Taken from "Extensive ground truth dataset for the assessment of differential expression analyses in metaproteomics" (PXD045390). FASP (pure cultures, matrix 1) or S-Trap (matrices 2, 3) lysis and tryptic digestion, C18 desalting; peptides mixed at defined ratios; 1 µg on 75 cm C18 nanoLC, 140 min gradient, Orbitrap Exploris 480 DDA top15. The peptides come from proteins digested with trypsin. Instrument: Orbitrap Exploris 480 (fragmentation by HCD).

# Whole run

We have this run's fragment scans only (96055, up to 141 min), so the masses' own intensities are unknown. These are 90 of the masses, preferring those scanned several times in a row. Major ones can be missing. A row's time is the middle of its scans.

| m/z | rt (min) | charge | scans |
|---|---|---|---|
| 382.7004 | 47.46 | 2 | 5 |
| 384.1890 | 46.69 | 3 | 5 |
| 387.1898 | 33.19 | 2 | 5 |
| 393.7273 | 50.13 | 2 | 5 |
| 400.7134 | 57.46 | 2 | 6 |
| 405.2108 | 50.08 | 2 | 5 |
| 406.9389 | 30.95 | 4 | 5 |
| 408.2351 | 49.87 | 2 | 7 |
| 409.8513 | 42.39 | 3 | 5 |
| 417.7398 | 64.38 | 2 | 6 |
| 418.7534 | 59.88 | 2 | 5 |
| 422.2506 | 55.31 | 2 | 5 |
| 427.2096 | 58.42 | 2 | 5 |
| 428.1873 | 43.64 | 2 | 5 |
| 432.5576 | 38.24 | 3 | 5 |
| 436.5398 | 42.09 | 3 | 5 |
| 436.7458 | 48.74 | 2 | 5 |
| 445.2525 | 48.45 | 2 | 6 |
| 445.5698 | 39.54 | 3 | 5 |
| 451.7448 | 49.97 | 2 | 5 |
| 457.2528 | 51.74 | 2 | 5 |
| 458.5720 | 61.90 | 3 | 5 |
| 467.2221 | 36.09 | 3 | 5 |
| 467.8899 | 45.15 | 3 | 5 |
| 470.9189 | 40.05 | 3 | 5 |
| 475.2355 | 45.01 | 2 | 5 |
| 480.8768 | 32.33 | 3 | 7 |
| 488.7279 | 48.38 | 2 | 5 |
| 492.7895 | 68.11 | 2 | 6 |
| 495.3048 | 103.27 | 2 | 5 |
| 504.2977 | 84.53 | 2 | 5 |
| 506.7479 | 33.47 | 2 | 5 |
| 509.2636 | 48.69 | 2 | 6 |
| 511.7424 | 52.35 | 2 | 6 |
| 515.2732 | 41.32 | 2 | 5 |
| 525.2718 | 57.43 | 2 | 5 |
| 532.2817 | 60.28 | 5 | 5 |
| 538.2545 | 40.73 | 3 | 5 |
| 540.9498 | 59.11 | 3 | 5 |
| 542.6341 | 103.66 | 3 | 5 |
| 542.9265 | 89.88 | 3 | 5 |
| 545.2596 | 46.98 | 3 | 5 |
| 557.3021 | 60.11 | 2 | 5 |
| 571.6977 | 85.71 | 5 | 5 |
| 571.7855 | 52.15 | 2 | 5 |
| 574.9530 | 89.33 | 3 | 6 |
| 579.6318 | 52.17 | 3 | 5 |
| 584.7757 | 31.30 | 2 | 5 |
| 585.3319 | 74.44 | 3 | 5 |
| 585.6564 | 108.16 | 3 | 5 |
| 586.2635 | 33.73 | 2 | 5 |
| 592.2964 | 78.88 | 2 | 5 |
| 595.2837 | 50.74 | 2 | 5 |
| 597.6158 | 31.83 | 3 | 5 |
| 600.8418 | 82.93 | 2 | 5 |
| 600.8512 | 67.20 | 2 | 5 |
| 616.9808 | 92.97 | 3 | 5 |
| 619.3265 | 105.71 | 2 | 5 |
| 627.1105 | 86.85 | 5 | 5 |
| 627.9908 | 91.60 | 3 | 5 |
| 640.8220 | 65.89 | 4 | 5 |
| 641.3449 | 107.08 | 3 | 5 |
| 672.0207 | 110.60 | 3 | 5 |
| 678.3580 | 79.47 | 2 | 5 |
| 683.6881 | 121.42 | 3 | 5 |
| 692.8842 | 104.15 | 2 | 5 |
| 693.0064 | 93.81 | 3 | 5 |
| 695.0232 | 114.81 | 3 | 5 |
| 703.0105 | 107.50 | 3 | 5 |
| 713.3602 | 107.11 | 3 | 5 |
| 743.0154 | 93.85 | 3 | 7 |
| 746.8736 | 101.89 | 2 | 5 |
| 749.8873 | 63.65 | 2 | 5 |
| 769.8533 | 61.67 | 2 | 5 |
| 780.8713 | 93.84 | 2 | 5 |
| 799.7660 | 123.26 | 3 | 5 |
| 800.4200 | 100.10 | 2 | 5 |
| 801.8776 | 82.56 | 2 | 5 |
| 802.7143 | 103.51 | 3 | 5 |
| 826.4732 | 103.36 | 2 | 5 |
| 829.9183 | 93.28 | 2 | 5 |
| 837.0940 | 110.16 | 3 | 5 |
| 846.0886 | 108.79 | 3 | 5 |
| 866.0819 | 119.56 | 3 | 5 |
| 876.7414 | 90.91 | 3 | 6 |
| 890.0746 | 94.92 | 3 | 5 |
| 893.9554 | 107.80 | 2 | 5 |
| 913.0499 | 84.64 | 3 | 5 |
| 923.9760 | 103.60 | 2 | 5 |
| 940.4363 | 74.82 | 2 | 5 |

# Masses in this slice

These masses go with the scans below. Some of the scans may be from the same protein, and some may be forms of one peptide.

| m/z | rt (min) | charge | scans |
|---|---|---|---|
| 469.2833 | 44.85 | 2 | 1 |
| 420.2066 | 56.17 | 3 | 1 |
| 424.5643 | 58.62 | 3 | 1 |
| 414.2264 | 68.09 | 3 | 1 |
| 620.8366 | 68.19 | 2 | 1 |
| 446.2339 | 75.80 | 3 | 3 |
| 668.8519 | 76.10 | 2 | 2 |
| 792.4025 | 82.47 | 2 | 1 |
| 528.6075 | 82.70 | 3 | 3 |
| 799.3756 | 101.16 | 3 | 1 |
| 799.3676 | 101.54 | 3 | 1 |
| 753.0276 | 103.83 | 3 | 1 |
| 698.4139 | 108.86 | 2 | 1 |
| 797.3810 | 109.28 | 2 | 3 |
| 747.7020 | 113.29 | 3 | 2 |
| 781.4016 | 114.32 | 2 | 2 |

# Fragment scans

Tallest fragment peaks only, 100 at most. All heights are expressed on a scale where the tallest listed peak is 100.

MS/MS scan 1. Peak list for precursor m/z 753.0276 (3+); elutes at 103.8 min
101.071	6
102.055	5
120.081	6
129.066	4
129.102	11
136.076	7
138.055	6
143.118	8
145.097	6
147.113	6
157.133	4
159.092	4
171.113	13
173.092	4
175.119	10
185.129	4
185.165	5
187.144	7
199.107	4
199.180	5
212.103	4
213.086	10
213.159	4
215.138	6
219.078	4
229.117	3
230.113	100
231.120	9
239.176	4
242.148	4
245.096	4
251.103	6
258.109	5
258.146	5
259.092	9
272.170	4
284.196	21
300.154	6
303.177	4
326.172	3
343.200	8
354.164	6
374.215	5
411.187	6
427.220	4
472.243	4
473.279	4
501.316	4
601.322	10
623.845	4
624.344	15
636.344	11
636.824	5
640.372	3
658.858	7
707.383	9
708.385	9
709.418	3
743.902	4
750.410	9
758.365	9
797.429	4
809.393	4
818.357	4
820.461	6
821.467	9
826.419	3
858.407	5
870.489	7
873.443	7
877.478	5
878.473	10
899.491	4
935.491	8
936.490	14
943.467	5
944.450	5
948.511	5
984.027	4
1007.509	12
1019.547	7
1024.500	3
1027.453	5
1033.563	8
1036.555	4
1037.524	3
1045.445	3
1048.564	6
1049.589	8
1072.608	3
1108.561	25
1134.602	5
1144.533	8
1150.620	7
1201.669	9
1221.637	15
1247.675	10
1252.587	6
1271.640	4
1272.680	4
Best match: EELGLAEPM[Oxidation]PHLASFDLSER, 90%
Source protein: Cytochrome P450 (RL1686, Q1MIM9, Rhizobium johnstonii)
Fragment assignments: 102.055 = a1, 120.081 = immonium F, 175.119 = y1, 259.092 = b2, 354.164 = b3-H2O, 411.187 = b4-H2O, 758.365 = y13^2, 858.407 = y15^2, 943.467 = y17^2, 1037.524 = y9, 1271.640 = y11
Probably co-isolated: LGSPTLDLAYVAAGR (2+), giving 171.113 = b2, 258.146 = b3, 303.177 = y3, 374.215 = y4, 473.279 = y5, 636.344 = y6, 707.383 = y7, 820.461 = y8, 935.491 = y9, 1272.680 = b13

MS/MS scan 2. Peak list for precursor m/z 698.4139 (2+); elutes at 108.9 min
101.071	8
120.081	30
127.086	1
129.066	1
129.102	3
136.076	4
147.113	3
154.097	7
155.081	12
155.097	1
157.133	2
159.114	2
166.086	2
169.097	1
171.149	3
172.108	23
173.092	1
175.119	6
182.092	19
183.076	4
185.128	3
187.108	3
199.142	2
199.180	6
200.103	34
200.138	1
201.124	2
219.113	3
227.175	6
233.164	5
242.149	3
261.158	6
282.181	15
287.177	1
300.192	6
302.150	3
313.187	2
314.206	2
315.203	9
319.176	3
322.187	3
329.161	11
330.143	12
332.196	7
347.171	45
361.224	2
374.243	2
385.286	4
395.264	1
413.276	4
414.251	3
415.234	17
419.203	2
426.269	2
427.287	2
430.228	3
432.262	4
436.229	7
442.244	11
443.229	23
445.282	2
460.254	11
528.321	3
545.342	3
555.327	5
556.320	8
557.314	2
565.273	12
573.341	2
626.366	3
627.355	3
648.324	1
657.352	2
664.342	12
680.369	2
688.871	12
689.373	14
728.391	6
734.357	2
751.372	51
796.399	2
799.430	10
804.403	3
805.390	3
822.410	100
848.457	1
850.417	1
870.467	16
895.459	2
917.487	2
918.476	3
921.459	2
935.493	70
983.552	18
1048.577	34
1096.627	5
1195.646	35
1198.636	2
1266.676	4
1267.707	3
Best match: VSLILAAANLDPAK, 90%
Source protein: Cytochrome P450 (RL1686, Q1MIM9, Rhizobium johnstonii)
Fragment assignments: 129.102 = y1-H2O, 147.113 = y1, 159.114 = a2, 169.097 = b2-H2O, 187.108 = b2, 200.138 = y2-H2O, 201.124 = y2-NH3, 282.181 = b3-H2O, 300.192 = b3, 315.203 = y3, 395.264 = b4-H2O, 413.276 = b4, 430.228 = y4, 657.352 = y6, 728.391 = y7, 799.430 = y8, 870.467 = y9, 983.552 = y10, 1096.627 = y11
Probably co-isolated: QAFLLASVENFR (2+), giving 175.119 = y1, 200.103 = b2, 322.187 = y2, 347.171 = b3, 436.229 = y3, 460.254 = b4, 565.273 = y4, 573.341 = b5, 664.342 = y5, 751.372 = y6, 822.410 = y7, 935.493 = y8, 1048.577 = y9, 1195.646 = y10, 1266.676 = y11

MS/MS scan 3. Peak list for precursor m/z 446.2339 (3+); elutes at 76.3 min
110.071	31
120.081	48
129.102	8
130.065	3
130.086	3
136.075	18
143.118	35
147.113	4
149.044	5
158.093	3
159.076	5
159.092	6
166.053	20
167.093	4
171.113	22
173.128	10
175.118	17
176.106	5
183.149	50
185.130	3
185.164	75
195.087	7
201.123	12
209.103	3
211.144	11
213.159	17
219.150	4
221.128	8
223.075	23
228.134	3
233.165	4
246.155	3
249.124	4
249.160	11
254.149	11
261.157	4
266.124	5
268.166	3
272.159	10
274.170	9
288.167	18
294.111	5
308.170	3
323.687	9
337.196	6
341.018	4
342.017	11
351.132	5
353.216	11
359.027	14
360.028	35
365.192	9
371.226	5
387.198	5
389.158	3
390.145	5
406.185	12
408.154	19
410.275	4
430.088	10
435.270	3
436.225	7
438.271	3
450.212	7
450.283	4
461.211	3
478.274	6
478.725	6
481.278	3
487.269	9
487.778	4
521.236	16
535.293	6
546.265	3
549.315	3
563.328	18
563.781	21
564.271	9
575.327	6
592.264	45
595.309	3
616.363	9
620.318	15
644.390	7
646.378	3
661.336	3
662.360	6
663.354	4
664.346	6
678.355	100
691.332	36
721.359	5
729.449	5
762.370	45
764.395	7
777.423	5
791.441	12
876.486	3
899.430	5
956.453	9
Best match: FTDPLTFKPDR, 90%
Source protein: Cytochrome P450 (RL1686, Q1MIM9, Rhizobium johnstonii)
Fragment assignments: 120.081 = immonium F, 158.093 = y1-NH3, 175.118 = y1, 221.128 = a2, 249.124 = b2, 387.198 = y3, 461.211 = b4, 478.274 = y8-H2O^2, 487.269 = y8^2, 595.309 = y10^2, 662.360 = y5, 876.486 = y7
Probably co-isolated: AVTVLGGAGM[Oxidation] (2+), giving 166.053 = y1, 171.113 = b2, 223.075 = y2, 272.159 = b3, 294.111 = y3, 351.132 = y4, 371.226 = b4, 408.154 = y5, 521.236 = y6

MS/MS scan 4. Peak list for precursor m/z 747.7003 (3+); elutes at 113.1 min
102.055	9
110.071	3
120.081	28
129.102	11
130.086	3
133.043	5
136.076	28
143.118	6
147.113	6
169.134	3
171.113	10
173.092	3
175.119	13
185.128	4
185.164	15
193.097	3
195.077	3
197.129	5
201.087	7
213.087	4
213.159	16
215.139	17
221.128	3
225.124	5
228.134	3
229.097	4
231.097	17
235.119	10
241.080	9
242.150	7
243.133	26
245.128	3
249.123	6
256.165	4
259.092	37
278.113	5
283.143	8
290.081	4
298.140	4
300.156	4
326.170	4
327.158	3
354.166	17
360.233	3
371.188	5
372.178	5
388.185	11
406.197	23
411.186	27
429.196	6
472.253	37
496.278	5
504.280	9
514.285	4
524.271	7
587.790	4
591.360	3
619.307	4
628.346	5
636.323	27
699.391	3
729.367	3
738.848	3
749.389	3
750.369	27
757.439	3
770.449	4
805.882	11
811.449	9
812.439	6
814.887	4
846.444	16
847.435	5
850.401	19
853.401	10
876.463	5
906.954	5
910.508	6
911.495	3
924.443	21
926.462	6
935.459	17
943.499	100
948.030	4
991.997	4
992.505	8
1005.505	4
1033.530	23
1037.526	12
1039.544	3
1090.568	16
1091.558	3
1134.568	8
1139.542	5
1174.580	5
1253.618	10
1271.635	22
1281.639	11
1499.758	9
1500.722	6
Relative to scan 1, this peptide measures about 15.98 Da lighter. The peaks in common include that scan's b2, y1, y9 and y11. Moved by the same mass, divided by the ion's charge: that scan's y13^2 to 750.369, y15^2 to 850.401, y17^2 to 935.459.
Best match: EELGLAEPMPHLASFDLSER, 99%
Source protein: Cytochrome P450 (RL1686, Q1MIM9, Rhizobium johnstonii)
Fragment assignments: 102.055 = a1, 110.071 = immonium H, 120.081 = immonium F, 143.118 = internal LG-CO, 171.113 = internal LG, 173.092 = internal AE-CO, 175.119 = y1, 185.128 = internal LA, 201.087 = internal AE, 231.097 = a2, 235.119 = internal PH, 241.080 = b2-H2O, 242.150 = internal GLA, 259.092 = b2, 298.140 = internal AEP, 300.156 = internal ELG, 354.166 = b3-H2O, 372.178 = b3, 411.186 = b4-H2O, 429.196 = b4, 504.280 = y4, 524.271 = b5-H2O, 587.790 = y10^2, 619.307 = y5, 636.323 = y11^2, 729.367 = b14-H2O^2, 750.369 = y13^2, 805.882 = y14-H2O^2, 814.887 = y14^2, 850.401 = y15^2, 853.401 = y7, 906.954 = y16^2, 924.443 = y8, 926.462 = y17-H2O^2, 935.459 = y17^2, 991.997 = y18^2, 992.505 = y18^2 iso1, 1037.526 = y9, 1174.580 = y10, 1253.618 = y11-H2O, 1271.635 = y11, 1499.758 = y13
Probably co-isolated: EIYFPPFEQAVR (2+), giving 243.133 = b2, 406.197 = b3, 749.389 = y6, 846.444 = y7, 943.499 = y8, 1090.568 = y9

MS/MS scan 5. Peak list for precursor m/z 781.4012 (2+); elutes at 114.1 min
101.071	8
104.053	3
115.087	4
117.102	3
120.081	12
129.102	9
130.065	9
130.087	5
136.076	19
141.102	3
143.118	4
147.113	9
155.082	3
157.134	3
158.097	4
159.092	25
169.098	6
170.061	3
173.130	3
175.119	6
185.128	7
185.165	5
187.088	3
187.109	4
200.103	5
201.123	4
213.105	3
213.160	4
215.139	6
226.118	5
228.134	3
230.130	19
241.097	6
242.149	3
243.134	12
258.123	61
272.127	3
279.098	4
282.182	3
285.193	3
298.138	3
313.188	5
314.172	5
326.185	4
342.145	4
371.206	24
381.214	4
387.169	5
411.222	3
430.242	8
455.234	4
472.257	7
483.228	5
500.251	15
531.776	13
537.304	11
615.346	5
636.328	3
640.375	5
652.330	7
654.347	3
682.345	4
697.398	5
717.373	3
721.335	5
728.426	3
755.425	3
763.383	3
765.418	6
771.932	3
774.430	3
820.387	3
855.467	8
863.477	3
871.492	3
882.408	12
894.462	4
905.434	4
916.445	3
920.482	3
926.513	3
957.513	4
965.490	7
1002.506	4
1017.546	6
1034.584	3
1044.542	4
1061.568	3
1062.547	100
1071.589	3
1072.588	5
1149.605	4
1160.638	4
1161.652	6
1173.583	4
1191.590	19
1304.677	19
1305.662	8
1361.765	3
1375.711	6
Best match: WALEPAEIDGVSFK, 99%
Source protein: Cytochrome P450 (RL1686, Q1MIM9, Rhizobium johnstonii)
Fragment assignments: 120.081 = immonium F, 129.102 = y1-H2O, 130.087 = y1-NH3, 141.102 = internal PA-CO, 147.113 = y1, 157.134 = internal AL-CO, 159.092 = immonium W, 169.098 = internal PA, 185.128 = internal AL, 187.109 = internal VS, 215.139 = internal LE-CO, 230.130 = a2, 243.134 = internal LE, 258.123 = b2, 272.127 = internal DGV, 298.138 = internal EPA, 314.172 = internal ALE, 371.206 = b3, 381.214 = y3, 411.222 = internal ALEP, 472.257 = a4, 500.251 = b4, 531.776 = y10^2, 537.304 = y5, 652.330 = y6, 765.418 = y7, 894.462 = y8, 965.490 = y9, 1044.542 = y10-H2O, 1062.547 = y10, 1173.583 = y11-H2O, 1191.590 = y11, 1304.677 = y12, 1375.711 = y13

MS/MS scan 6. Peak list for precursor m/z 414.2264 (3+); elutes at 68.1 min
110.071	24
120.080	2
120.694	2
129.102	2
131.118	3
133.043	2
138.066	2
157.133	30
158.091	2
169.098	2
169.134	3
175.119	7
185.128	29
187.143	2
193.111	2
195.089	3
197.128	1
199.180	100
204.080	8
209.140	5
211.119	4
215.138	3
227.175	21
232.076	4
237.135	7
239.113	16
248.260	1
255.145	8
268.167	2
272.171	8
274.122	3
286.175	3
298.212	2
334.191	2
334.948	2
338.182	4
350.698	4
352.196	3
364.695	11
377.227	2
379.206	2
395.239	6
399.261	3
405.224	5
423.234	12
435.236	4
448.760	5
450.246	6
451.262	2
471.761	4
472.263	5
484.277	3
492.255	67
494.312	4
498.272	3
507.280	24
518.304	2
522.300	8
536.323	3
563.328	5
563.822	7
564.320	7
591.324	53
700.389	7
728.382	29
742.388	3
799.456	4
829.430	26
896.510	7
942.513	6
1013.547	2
Best match: IC[Carbamidomethyl]APVHIFQR, 60%; else LC[Carbamidomethyl]APVHIFQR, 30%
Source protein: Cytochrome P450 (RL1686, Q1MIM9, Rhizobium johnstonii)
Fragment assignments (best match): 110.071 = immonium H, 120.080 = immonium F, 133.043 = immonium C(cam), 158.091 = y1-NH3, 175.119 = y1, 274.122 = b2, 350.698 = y5^2, 448.760 = y7^2, 450.246 = y3, 484.277 = y8^2, 563.328 = y4, 700.389 = y5, 799.456 = y6, 896.510 = y7
Probably co-isolated: IIALTHVGYPR (3+), giving 227.175 = b2, 272.171 = y2, 298.212 = b3, 435.236 = y3, 492.255 = y4, 591.324 = y5, 728.382 = y6, 829.430 = y7, 942.513 = y8, 1013.547 = y9

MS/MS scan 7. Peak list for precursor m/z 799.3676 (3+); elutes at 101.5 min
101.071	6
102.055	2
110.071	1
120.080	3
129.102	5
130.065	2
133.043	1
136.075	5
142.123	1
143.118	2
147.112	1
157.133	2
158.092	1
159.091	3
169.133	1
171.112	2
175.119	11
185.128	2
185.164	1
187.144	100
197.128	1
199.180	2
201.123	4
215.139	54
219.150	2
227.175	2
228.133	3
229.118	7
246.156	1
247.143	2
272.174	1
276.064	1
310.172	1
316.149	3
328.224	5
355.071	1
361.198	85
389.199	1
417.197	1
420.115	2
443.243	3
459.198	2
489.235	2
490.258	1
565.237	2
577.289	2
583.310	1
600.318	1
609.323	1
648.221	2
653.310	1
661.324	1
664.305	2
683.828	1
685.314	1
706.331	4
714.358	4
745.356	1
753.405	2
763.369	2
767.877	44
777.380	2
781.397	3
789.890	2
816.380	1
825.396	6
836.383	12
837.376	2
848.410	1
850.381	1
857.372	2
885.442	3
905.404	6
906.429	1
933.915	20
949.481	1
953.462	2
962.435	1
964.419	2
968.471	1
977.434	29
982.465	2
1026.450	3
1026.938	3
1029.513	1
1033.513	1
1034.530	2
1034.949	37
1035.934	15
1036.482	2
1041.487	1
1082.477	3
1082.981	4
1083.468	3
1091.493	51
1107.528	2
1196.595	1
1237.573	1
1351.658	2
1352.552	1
Best match: TILDSGC[Carbamidomethyl]DPAELFRDEATTER, 90%
Source protein: Cytochrome P450 (RL1686, Q1MIM9, Rhizobium johnstonii)
Fragment assignments: 102.055 = immonium E, 120.080 = immonium F, 133.043 = immonium C(cam), 158.092 = y1-NH3, 175.119 = y1, 187.144 = a2, 197.128 = b2-H2O, 199.180 = internal IL-CO, 201.123 = internal LD-CO, 215.139 = b2, 227.175 = internal IL, 229.118 = internal LD, 276.064 = internal C[Carbamidomethyl]D, 316.149 = internal LDS, 328.224 = b3, 420.115 = internal DSGC[Carbamidomethyl], 443.243 = b4, 489.235 = y8^2, 577.289 = y5, 683.828 = y11^2, 706.331 = y6, 767.877 = y13^2, 816.380 = y14-H2O^2, 825.396 = y14^2, 837.376 = b15-NH3^2, 905.404 = y15^2, 933.915 = y16^2, 977.434 = y17^2, 1026.450 = y18-NH3^2, 1034.949 = y18^2, 1082.477 = y19-H2O^2, 1082.981 = y19-NH3^2, 1091.493 = y19^2, 1107.528 = y9-NH3

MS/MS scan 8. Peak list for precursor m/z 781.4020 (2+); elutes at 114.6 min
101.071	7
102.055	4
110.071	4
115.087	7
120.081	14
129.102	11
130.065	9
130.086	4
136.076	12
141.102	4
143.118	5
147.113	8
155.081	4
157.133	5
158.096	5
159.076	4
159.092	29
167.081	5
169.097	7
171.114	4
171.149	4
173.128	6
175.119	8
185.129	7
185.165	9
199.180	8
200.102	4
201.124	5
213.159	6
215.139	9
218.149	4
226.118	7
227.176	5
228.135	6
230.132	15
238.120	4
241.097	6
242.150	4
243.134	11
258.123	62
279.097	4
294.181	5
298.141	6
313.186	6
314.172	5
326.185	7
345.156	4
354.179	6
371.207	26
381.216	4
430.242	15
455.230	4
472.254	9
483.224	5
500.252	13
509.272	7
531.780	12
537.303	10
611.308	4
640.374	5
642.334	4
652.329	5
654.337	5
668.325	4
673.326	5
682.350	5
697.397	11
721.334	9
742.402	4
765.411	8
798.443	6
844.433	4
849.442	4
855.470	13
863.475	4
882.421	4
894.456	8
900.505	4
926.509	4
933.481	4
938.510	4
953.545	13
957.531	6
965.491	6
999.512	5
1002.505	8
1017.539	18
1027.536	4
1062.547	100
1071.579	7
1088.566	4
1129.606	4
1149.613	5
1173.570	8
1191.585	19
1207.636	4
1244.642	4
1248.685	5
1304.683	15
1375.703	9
The same precursor as scan 5 and at about the same time. Shared peaks include that scan's y7, y8, y9, y10, y10^2, y11, y12 and y13.
Best match: WALEPAEIDGVSFK, 99%
Source protein: Cytochrome P450 (RL1686, Q1MIM9, Rhizobium johnstonii)
Fragment assignments: 102.055 = immonium E, 120.081 = immonium F, 129.102 = y1-H2O, 130.086 = y1-NH3, 141.102 = internal PA-CO, 147.113 = y1, 157.133 = internal AL-CO, 159.092 = immonium W, 169.097 = internal PA, 185.129 = internal AL, 215.139 = internal LE-CO, 230.132 = a2, 243.134 = internal LE, 258.123 = b2, 294.181 = y2, 298.141 = internal EPA, 314.172 = internal ALE, 371.207 = b3, 381.216 = y3, 472.254 = a4, 500.252 = b4, 531.780 = y10^2, 537.303 = y5, 652.329 = y6, 765.411 = y7, 894.456 = y8, 965.491 = y9, 1062.547 = y10, 1173.570 = y11-H2O, 1191.585 = y11, 1304.683 = y12, 1375.703 = y13

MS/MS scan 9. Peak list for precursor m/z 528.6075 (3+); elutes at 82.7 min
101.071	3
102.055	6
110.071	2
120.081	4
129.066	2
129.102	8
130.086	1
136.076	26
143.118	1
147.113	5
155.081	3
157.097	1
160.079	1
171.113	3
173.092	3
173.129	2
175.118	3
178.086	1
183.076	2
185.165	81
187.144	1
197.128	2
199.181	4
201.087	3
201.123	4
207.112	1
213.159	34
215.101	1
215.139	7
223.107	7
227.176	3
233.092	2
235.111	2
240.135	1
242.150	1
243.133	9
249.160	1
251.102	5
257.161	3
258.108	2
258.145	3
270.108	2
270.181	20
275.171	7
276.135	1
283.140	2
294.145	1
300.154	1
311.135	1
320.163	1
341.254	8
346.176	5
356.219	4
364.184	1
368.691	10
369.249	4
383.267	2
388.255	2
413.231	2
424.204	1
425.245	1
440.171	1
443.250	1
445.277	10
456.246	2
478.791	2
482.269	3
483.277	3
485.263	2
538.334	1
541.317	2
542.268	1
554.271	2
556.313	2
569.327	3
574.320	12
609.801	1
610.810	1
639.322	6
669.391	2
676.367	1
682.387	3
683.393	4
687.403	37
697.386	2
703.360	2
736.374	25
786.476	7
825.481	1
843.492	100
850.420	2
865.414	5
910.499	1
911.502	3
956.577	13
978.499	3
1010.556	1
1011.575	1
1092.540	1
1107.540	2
Best match: YSLLELEPPEHTR, 99%
Source protein: Cytochrome P450 (RL1686, Q1MIM9, Rhizobium johnstonii)
Fragment assignments: 102.055 = immonium E, 110.071 = immonium H, 136.076 = immonium Y, 175.118 = y1, 223.107 = a2, 233.092 = b2-H2O, 251.102 = b2, 320.163 = y5^2, 346.176 = b3-H2O, 364.184 = b3, 368.691 = y6^2, 413.231 = y3, 424.204 = y7-H2O^2, 542.268 = y4, 554.271 = y9^2, 610.810 = y10^2, 639.322 = y5, 736.374 = y6, 865.414 = y7, 978.499 = y8, 1107.540 = y9
Probably co-isolated: VLGVLEGIQK (2+), giving 147.113 = y1, 213.159 = b2, 270.181 = b3, 275.171 = y2, 369.249 = b4, 388.255 = y3, 445.277 = y4, 574.320 = y5, 687.403 = y6, 786.476 = y7, 843.492 = y8, 956.577 = y9

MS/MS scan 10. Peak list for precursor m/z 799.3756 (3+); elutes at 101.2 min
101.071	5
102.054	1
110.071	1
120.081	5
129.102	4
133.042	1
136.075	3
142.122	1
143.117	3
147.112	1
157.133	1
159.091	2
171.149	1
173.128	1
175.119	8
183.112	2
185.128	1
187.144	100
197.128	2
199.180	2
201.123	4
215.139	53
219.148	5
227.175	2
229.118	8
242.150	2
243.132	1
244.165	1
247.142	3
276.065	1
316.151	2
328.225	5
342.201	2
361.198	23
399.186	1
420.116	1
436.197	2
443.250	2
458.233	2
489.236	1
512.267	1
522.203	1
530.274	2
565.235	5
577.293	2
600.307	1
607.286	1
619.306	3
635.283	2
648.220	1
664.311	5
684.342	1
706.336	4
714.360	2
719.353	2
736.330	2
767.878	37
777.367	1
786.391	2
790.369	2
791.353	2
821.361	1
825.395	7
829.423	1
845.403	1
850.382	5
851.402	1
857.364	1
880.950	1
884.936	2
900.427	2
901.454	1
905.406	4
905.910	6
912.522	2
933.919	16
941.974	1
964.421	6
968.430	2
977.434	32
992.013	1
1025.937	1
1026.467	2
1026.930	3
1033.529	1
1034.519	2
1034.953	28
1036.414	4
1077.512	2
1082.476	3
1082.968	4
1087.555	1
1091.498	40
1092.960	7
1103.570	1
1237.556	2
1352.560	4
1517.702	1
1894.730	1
Same precursor as scan 7 and at about the same time. Recurring here: scan 7's y8^2, y13^2, y14^2, y15^2, y16^2, y17^2, y18^2 and y19^2.
Best match: TILDSGC[Carbamidomethyl]DPAELFRDEATTER, 99%
Source protein: Cytochrome P450 (RL1686, Q1MIM9, Rhizobium johnstonii)
Fragment assignments: 102.054 = immonium E, 120.081 = immonium F, 133.042 = immonium C(cam), 175.119 = y1, 187.144 = a2, 197.128 = b2-H2O, 199.180 = internal IL-CO, 201.123 = internal LD-CO, 215.139 = b2, 227.175 = internal IL, 229.118 = internal LD, 243.132 = internal EL, 276.065 = internal C[Carbamidomethyl]D, 316.151 = internal LDS, 328.225 = b3, 342.201 = internal ILD, 420.116 = internal DSGC[Carbamidomethyl], 443.250 = b4, 489.236 = y8^2, 512.267 = b5-H2O, 577.293 = y5, 619.306 = y10^2, 706.336 = y6, 719.353 = y12^2, 767.878 = y13^2, 821.361 = y7, 825.395 = y14^2, 905.406 = y15^2, 905.910 = y15^2 iso1, 933.919 = y16^2, 968.430 = y17-H2O^2, 977.434 = y17^2, 1025.937 = y18-H2O^2, 1034.953 = y18^2, 1082.476 = y19-H2O^2, 1082.968 = y19-NH3^2, 1091.498 = y19^2
Probably co-isolated: VFDC[Carbamidomethyl]LNWVENM[Oxidation]R (2+), giving 247.142 = b2, 436.197 = y3, 522.203 = b4, 635.283 = b5, 664.311 = y5, 850.382 = y6, 1077.512 = y8

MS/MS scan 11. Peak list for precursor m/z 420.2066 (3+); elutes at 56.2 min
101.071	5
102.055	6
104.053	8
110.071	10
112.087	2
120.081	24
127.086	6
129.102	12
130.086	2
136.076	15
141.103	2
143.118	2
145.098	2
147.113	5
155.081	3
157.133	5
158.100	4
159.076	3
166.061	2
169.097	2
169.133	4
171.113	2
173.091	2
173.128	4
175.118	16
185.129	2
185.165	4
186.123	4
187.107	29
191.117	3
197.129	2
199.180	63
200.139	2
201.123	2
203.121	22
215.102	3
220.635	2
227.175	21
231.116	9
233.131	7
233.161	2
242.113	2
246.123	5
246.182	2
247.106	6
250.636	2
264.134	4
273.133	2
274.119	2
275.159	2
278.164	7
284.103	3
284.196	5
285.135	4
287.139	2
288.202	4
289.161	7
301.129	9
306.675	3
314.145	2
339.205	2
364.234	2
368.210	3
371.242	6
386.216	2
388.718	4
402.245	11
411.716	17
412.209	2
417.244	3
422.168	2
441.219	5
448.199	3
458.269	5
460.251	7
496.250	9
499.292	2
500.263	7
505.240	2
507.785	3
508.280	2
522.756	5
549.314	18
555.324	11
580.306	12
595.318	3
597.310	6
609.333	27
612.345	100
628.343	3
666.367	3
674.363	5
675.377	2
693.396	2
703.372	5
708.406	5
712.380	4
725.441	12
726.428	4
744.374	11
Best match: DVYHFHGLDR, 65%; else anything else, 35%
Source protein: Cytochrome P450 (RL1686, Q1MIM9, Rhizobium johnstonii), if the peptide is right
Fragment assignments: 110.071 = immonium H, 112.087 = immonium R-NH3, 120.081 = immonium F, 136.076 = immonium Y, 175.118 = y1, 187.107 = a2, 215.102 = b2, 441.219 = y7^2, 460.251 = y4, 522.756 = y8^2, 597.310 = y5, 744.374 = y6

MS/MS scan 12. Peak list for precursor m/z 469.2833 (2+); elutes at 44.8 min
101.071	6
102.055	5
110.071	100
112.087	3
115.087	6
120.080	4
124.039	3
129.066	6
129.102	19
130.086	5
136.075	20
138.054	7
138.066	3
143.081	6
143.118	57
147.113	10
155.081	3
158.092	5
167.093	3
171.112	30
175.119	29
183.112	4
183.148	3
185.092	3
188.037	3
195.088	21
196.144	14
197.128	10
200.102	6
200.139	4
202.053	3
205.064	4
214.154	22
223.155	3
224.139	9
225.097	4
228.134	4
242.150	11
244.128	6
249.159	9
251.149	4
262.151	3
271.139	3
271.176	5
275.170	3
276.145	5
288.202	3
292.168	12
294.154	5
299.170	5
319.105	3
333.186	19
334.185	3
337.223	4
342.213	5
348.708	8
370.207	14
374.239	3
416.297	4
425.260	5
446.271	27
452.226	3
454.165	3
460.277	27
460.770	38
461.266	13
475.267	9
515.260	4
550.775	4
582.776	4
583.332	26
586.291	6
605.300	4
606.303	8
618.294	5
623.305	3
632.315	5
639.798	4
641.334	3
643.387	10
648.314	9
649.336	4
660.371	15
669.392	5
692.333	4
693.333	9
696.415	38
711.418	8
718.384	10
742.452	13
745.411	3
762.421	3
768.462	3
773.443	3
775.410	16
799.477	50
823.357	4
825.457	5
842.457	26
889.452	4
Best match: QILHIASR, 99%
Source protein: Cytochrome P450 (RL1686, Q1MIM9, Rhizobium johnstonii)
Fragment assignments: 101.071 = a1, 110.071 = immonium H, 112.087 = immonium R-NH3, 158.092 = y1-NH3, 175.119 = y1, 214.154 = a2, 224.139 = b2-H2O, 242.150 = b2, 262.151 = y2, 292.168 = y5^2, 333.186 = y3, 337.223 = b3-H2O, 348.708 = y6^2, 446.271 = y4, 460.277 = p-H2O^2, 460.770 = p-NH3^2, 475.267 = b4-NH3, 583.332 = y5, 696.415 = y6
Probably co-isolated: HGVQNLLR (2+), giving 195.088 = b2, 288.202 = y2, 294.154 = b3, 643.387 = y5, 649.336 = b6, 742.452 = y6, 762.421 = b7, 799.477 = y7

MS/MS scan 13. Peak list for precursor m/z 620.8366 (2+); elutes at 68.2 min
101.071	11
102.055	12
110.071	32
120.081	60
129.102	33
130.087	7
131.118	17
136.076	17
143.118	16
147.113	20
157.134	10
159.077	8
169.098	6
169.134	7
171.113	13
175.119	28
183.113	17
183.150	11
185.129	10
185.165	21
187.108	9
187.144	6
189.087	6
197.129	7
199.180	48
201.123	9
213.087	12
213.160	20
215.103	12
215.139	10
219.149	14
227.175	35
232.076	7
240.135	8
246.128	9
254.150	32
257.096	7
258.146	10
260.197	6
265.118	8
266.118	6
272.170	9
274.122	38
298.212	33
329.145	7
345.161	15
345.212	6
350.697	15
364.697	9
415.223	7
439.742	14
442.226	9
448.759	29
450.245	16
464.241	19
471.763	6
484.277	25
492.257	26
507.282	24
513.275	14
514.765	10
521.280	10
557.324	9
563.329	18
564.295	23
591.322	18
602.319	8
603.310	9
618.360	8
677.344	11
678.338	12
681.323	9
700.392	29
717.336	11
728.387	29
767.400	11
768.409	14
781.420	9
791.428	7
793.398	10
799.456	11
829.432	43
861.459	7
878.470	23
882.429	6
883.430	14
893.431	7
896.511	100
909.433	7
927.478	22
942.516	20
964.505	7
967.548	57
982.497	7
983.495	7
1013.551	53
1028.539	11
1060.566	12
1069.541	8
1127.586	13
Best match: IC[Carbamidomethyl]APVHIFQR, 65%; else LC[Carbamidomethyl]APVHIFQR, 30%
Source protein: Cytochrome P450 (RL1686, Q1MIM9, Rhizobium johnstonii)
Fragment assignments (best match): 101.071 = immonium Q, 110.071 = immonium H, 120.081 = immonium F, 175.119 = y1, 246.128 = a2, 274.122 = b2, 345.161 = b3, 350.697 = y5^2, 448.759 = y7^2, 450.245 = y3, 484.277 = y8^2, 563.329 = y4, 564.295 = y9^2, 678.338 = b6, 700.392 = y5, 791.428 = b7, 799.456 = y6, 896.511 = y7, 967.548 = y8, 1127.586 = y9
Probably co-isolated: IIALTHVGYPR (2+), giving 227.175 = b2, 272.170 = y2, 298.212 = b3, 492.257 = y4, 591.322 = y5, 728.387 = y6, 829.432 = y7, 942.516 = y8, 1013.551 = y9

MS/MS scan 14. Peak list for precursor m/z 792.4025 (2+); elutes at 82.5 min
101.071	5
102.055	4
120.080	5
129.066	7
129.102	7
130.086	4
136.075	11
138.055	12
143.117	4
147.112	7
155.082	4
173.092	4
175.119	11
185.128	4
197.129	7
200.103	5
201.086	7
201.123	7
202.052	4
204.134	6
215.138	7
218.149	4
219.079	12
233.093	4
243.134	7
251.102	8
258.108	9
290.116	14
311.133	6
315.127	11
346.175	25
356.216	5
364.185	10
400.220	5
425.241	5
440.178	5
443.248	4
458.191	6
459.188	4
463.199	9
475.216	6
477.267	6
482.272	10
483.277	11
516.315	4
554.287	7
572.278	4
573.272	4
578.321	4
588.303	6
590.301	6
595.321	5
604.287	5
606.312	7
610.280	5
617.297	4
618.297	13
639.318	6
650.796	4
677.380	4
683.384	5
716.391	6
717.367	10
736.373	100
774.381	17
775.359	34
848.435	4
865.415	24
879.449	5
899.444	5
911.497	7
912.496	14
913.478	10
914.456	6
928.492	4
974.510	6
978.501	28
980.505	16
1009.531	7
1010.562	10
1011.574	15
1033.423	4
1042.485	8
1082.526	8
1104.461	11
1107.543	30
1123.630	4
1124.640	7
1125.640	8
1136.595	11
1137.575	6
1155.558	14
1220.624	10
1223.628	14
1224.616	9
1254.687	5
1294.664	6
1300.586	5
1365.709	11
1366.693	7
Same neutral mass as scan 9, at another charge and at about the same time. Shared peaks include that scan's b2, b3, y1, y5, y6, y7, y8 and y9.
Best match: YSLLELEPPEHTR, 99%
Source protein: Cytochrome P450 (RL1686, Q1MIM9, Rhizobium johnstonii)
Fragment assignments: 102.055 = immonium E, 136.075 = immonium Y, 175.119 = y1, 233.093 = b2-H2O, 251.102 = b2, 346.175 = b3-H2O, 356.216 = internal LLE, 364.185 = b3, 443.248 = internal SLLE, 477.267 = b4, 578.321 = a5, 588.303 = b5-H2O, 606.312 = b5, 639.318 = y5, 736.373 = y6, 848.435 = b7, 865.415 = y7, 978.501 = y8, 1107.543 = y9, 1220.624 = y10

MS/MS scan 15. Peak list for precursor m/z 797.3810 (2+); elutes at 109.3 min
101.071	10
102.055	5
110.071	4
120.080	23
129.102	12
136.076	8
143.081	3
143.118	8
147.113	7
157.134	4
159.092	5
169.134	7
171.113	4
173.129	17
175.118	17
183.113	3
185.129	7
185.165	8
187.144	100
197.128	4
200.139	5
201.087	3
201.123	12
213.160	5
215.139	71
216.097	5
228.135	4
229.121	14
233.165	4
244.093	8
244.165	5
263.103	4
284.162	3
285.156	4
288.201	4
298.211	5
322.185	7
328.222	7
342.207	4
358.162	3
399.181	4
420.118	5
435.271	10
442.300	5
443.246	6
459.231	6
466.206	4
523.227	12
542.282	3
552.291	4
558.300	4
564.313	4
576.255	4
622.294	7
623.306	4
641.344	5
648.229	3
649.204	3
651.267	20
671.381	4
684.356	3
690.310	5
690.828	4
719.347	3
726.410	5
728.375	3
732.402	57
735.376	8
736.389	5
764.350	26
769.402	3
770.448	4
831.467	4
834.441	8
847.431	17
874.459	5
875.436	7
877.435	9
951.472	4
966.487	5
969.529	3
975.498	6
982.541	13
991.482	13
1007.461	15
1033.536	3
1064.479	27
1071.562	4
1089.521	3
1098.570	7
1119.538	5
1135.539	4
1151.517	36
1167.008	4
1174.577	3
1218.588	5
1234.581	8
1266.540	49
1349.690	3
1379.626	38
Against scan 7, the neutral mass is about 802.33 Da lighter. Shared peaks include that scan's b2, b3, b4 and y1. Shifted by that mass, divided by the ion's charge: that scan's y17^2 to 576.255 (y10^2 here), y19^2 to 690.310 (y12^2 here).
Best match: TILDSGC[Carbamidomethyl]DPAELFR, 99%
Source protein: Cytochrome P450 (RL1686, Q1MIM9, Rhizobium johnstonii)
Fragment assignments: 102.055 = immonium E, 120.080 = immonium F, 175.118 = y1, 187.144 = a2, 197.128 = b2-H2O, 201.087 = internal AE, 215.139 = b2, 322.185 = y2, 328.222 = b3, 420.118 = internal DSGC[Carbamidomethyl], 435.271 = y3, 443.246 = b4, 564.313 = y4, 576.255 = y10^2, 690.310 = y12^2, 732.402 = y6, 847.431 = y7, 1007.461 = y8, 1064.479 = y9, 1151.517 = y10, 1266.540 = y11, 1379.626 = y12

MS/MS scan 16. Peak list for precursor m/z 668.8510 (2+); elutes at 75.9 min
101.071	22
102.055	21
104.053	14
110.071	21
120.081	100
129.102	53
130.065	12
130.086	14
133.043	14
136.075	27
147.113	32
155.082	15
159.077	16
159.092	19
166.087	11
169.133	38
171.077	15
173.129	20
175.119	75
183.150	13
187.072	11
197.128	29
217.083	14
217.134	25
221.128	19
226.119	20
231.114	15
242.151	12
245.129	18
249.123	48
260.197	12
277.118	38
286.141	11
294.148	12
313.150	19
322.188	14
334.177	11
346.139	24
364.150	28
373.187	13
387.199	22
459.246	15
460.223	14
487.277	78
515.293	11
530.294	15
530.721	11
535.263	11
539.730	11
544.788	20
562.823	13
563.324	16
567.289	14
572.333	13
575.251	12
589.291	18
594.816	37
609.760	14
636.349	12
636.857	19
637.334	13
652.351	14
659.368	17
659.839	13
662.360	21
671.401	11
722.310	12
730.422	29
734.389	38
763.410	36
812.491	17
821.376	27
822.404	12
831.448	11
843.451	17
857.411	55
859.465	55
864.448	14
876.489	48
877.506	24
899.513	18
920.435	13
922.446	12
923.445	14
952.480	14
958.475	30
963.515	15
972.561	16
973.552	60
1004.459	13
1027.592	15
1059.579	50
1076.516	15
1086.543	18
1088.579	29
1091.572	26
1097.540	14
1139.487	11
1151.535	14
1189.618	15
Same neutral mass as scan 3, at another charge and at about the same time. Recurring here: scan 3's b2, y1, y3, y5, y7 and y8^2.
Best match: FTDPLTFKPDR, 99%
Source protein: Cytochrome P450 (RL1686, Q1MIM9, Rhizobium johnstonii)
Fragment assignments: 120.081 = immonium F, 175.119 = y1, 221.128 = a2, 231.114 = b2-H2O, 249.123 = b2, 346.139 = b3-H2O, 364.150 = b3, 387.199 = y3, 487.277 = y8^2, 515.293 = y4, 544.788 = y9^2, 659.839 = p-H2O^2, 662.360 = y5, 763.410 = y6, 822.404 = b7, 859.465 = y7-NH3, 876.489 = y7, 973.552 = y8, 1088.579 = y9, 1189.618 = y10

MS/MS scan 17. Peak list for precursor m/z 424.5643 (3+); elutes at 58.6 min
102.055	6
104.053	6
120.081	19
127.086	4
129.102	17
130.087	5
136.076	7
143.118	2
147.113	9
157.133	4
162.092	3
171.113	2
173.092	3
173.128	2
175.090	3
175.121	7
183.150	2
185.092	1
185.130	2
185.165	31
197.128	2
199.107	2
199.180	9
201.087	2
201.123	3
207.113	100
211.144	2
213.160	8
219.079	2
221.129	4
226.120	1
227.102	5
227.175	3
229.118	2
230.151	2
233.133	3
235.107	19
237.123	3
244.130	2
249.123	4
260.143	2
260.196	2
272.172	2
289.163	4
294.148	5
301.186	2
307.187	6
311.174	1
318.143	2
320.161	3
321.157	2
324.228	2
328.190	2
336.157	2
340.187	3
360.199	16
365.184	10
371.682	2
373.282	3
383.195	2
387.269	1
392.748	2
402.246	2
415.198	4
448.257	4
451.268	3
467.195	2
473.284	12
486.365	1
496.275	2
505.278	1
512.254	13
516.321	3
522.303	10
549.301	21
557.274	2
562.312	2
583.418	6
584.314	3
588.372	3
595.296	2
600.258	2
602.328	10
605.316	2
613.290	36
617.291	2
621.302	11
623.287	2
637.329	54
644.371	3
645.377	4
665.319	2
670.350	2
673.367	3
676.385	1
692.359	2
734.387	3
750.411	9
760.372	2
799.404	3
Best match: MKPELAELANR, 90%
Source protein: Cytochrome P450 (RL1686, Q1MIM9, Rhizobium johnstonii)
Fragment assignments: 102.055 = immonium E, 104.053 = immonium M, 175.121 = y1, 235.107 = b4-NH3^2, 260.143 = b2, 289.163 = y2, 360.199 = y3, 473.284 = y4, 562.312 = y10-NH3^2, 584.314 = y5-H2O, 602.328 = y5, 673.367 = y6, 799.404 = b7
Probably co-isolated: DKTTGNAPILLK (3+), giving 147.113 = y1, 244.130 = b2, 260.196 = y2, 373.282 = y3, 486.365 = y4, 583.418 = y5, 617.291 = b6

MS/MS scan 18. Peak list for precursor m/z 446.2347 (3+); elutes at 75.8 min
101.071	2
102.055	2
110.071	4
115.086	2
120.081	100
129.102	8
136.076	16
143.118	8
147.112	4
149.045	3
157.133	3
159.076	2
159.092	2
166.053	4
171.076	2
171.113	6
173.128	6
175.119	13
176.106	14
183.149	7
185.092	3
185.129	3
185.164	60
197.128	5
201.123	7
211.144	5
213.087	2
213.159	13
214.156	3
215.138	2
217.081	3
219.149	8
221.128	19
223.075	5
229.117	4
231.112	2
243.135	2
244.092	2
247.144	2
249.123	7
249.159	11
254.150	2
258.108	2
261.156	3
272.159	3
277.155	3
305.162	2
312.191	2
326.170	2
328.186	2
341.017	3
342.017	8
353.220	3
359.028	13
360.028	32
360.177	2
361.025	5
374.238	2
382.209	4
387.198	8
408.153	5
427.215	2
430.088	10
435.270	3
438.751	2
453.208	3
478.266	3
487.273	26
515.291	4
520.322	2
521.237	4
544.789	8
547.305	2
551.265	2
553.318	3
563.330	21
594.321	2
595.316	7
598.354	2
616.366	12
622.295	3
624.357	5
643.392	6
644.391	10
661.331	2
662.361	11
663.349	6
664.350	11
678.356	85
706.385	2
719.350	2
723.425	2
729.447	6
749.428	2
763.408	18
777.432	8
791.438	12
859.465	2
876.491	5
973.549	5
Same precursor as scan 3 and at about the same time. Shared peaks include that scan's b2, y1, y3, y5, y7, y8^2 and y10^2.
Best match: FTDPLTFKPDR, 99%
Source protein: Cytochrome P450 (RL1686, Q1MIM9, Rhizobium johnstonii)
Fragment assignments: 120.081 = immonium F, 175.119 = y1, 221.128 = a2, 231.112 = b2-H2O, 249.123 = b2, 312.191 = internal PLT, 326.170 = internal DPL, 382.209 = y6^2, 387.198 = y3, 427.215 = internal TDPL, 438.751 = y7^2, 478.266 = y8-H2O^2, 487.273 = y8^2, 515.291 = y4, 544.789 = y9^2, 595.316 = y10^2, 662.361 = y5, 763.408 = y6, 859.465 = y7-NH3, 876.491 = y7, 973.549 = y8
Probably co-isolated: VIDGALFR (2+), giving 213.159 = b2, 328.186 = b3, 435.270 = y3, 563.330 = y5, 678.356 = y6, 791.438 = y7

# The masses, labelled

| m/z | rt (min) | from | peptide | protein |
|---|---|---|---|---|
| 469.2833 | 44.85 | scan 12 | QILHIASR | Cytochrome P450 (Q1MIM9) |
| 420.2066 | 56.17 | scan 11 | DVYHFHGLDR (uncertain) | Cytochrome P450 (Q1MIM9), if the peptide is right |
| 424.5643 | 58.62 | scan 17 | MKPELAELANR | Cytochrome P450 (Q1MIM9) |
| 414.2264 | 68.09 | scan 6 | IC[Carbamidomethyl]APVHIFQR (I or L uncertain) | Cytochrome P450 (Q1MIM9) |
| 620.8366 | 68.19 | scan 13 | IC[Carbamidomethyl]APVHIFQR (I or L uncertain) | Cytochrome P450 (Q1MIM9) |
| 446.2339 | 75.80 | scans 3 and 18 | FTDPLTFKPDR | Cytochrome P450 (Q1MIM9) |
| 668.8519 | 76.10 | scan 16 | FTDPLTFKPDR | Cytochrome P450 (Q1MIM9) |
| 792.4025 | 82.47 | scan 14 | YSLLELEPPEHTR | Cytochrome P450 (Q1MIM9) |
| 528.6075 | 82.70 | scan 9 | YSLLELEPPEHTR | Cytochrome P450 (Q1MIM9) |
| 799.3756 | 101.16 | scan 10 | TILDSGC[Carbamidomethyl]DPAELFRDEATTER | Cytochrome P450 (Q1MIM9) |
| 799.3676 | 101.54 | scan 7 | TILDSGC[Carbamidomethyl]DPAELFRDEATTER | Cytochrome P450 (Q1MIM9) |
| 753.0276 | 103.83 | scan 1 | EELGLAEPM[Oxidation]PHLASFDLSER | Cytochrome P450 (Q1MIM9) |
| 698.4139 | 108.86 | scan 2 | VSLILAAANLDPAK | Cytochrome P450 (Q1MIM9) |
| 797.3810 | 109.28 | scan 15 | TILDSGC[Carbamidomethyl]DPAELFR | Cytochrome P450 (Q1MIM9) |
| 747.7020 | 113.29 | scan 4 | EELGLAEPMPHLASFDLSER | Cytochrome P450 (Q1MIM9) |
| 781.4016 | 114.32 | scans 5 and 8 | WALEPAEIDGVSFK | Cytochrome P450 (Q1MIM9) |

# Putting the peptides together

- Scans 1, 2, 3, 4, 5, 6, 7, 8, 9, 10, 12, 13, 14, 15, 16, 17 and 18: 10 peptides of Cytochrome P450 (RL1686, Q1MIM9, Rhizobium johnstonii). These scans cover residues 87-127, 144-154, 287-307, 315-338 and 343-367 of its 430 residues. Scan 11 may belong here too.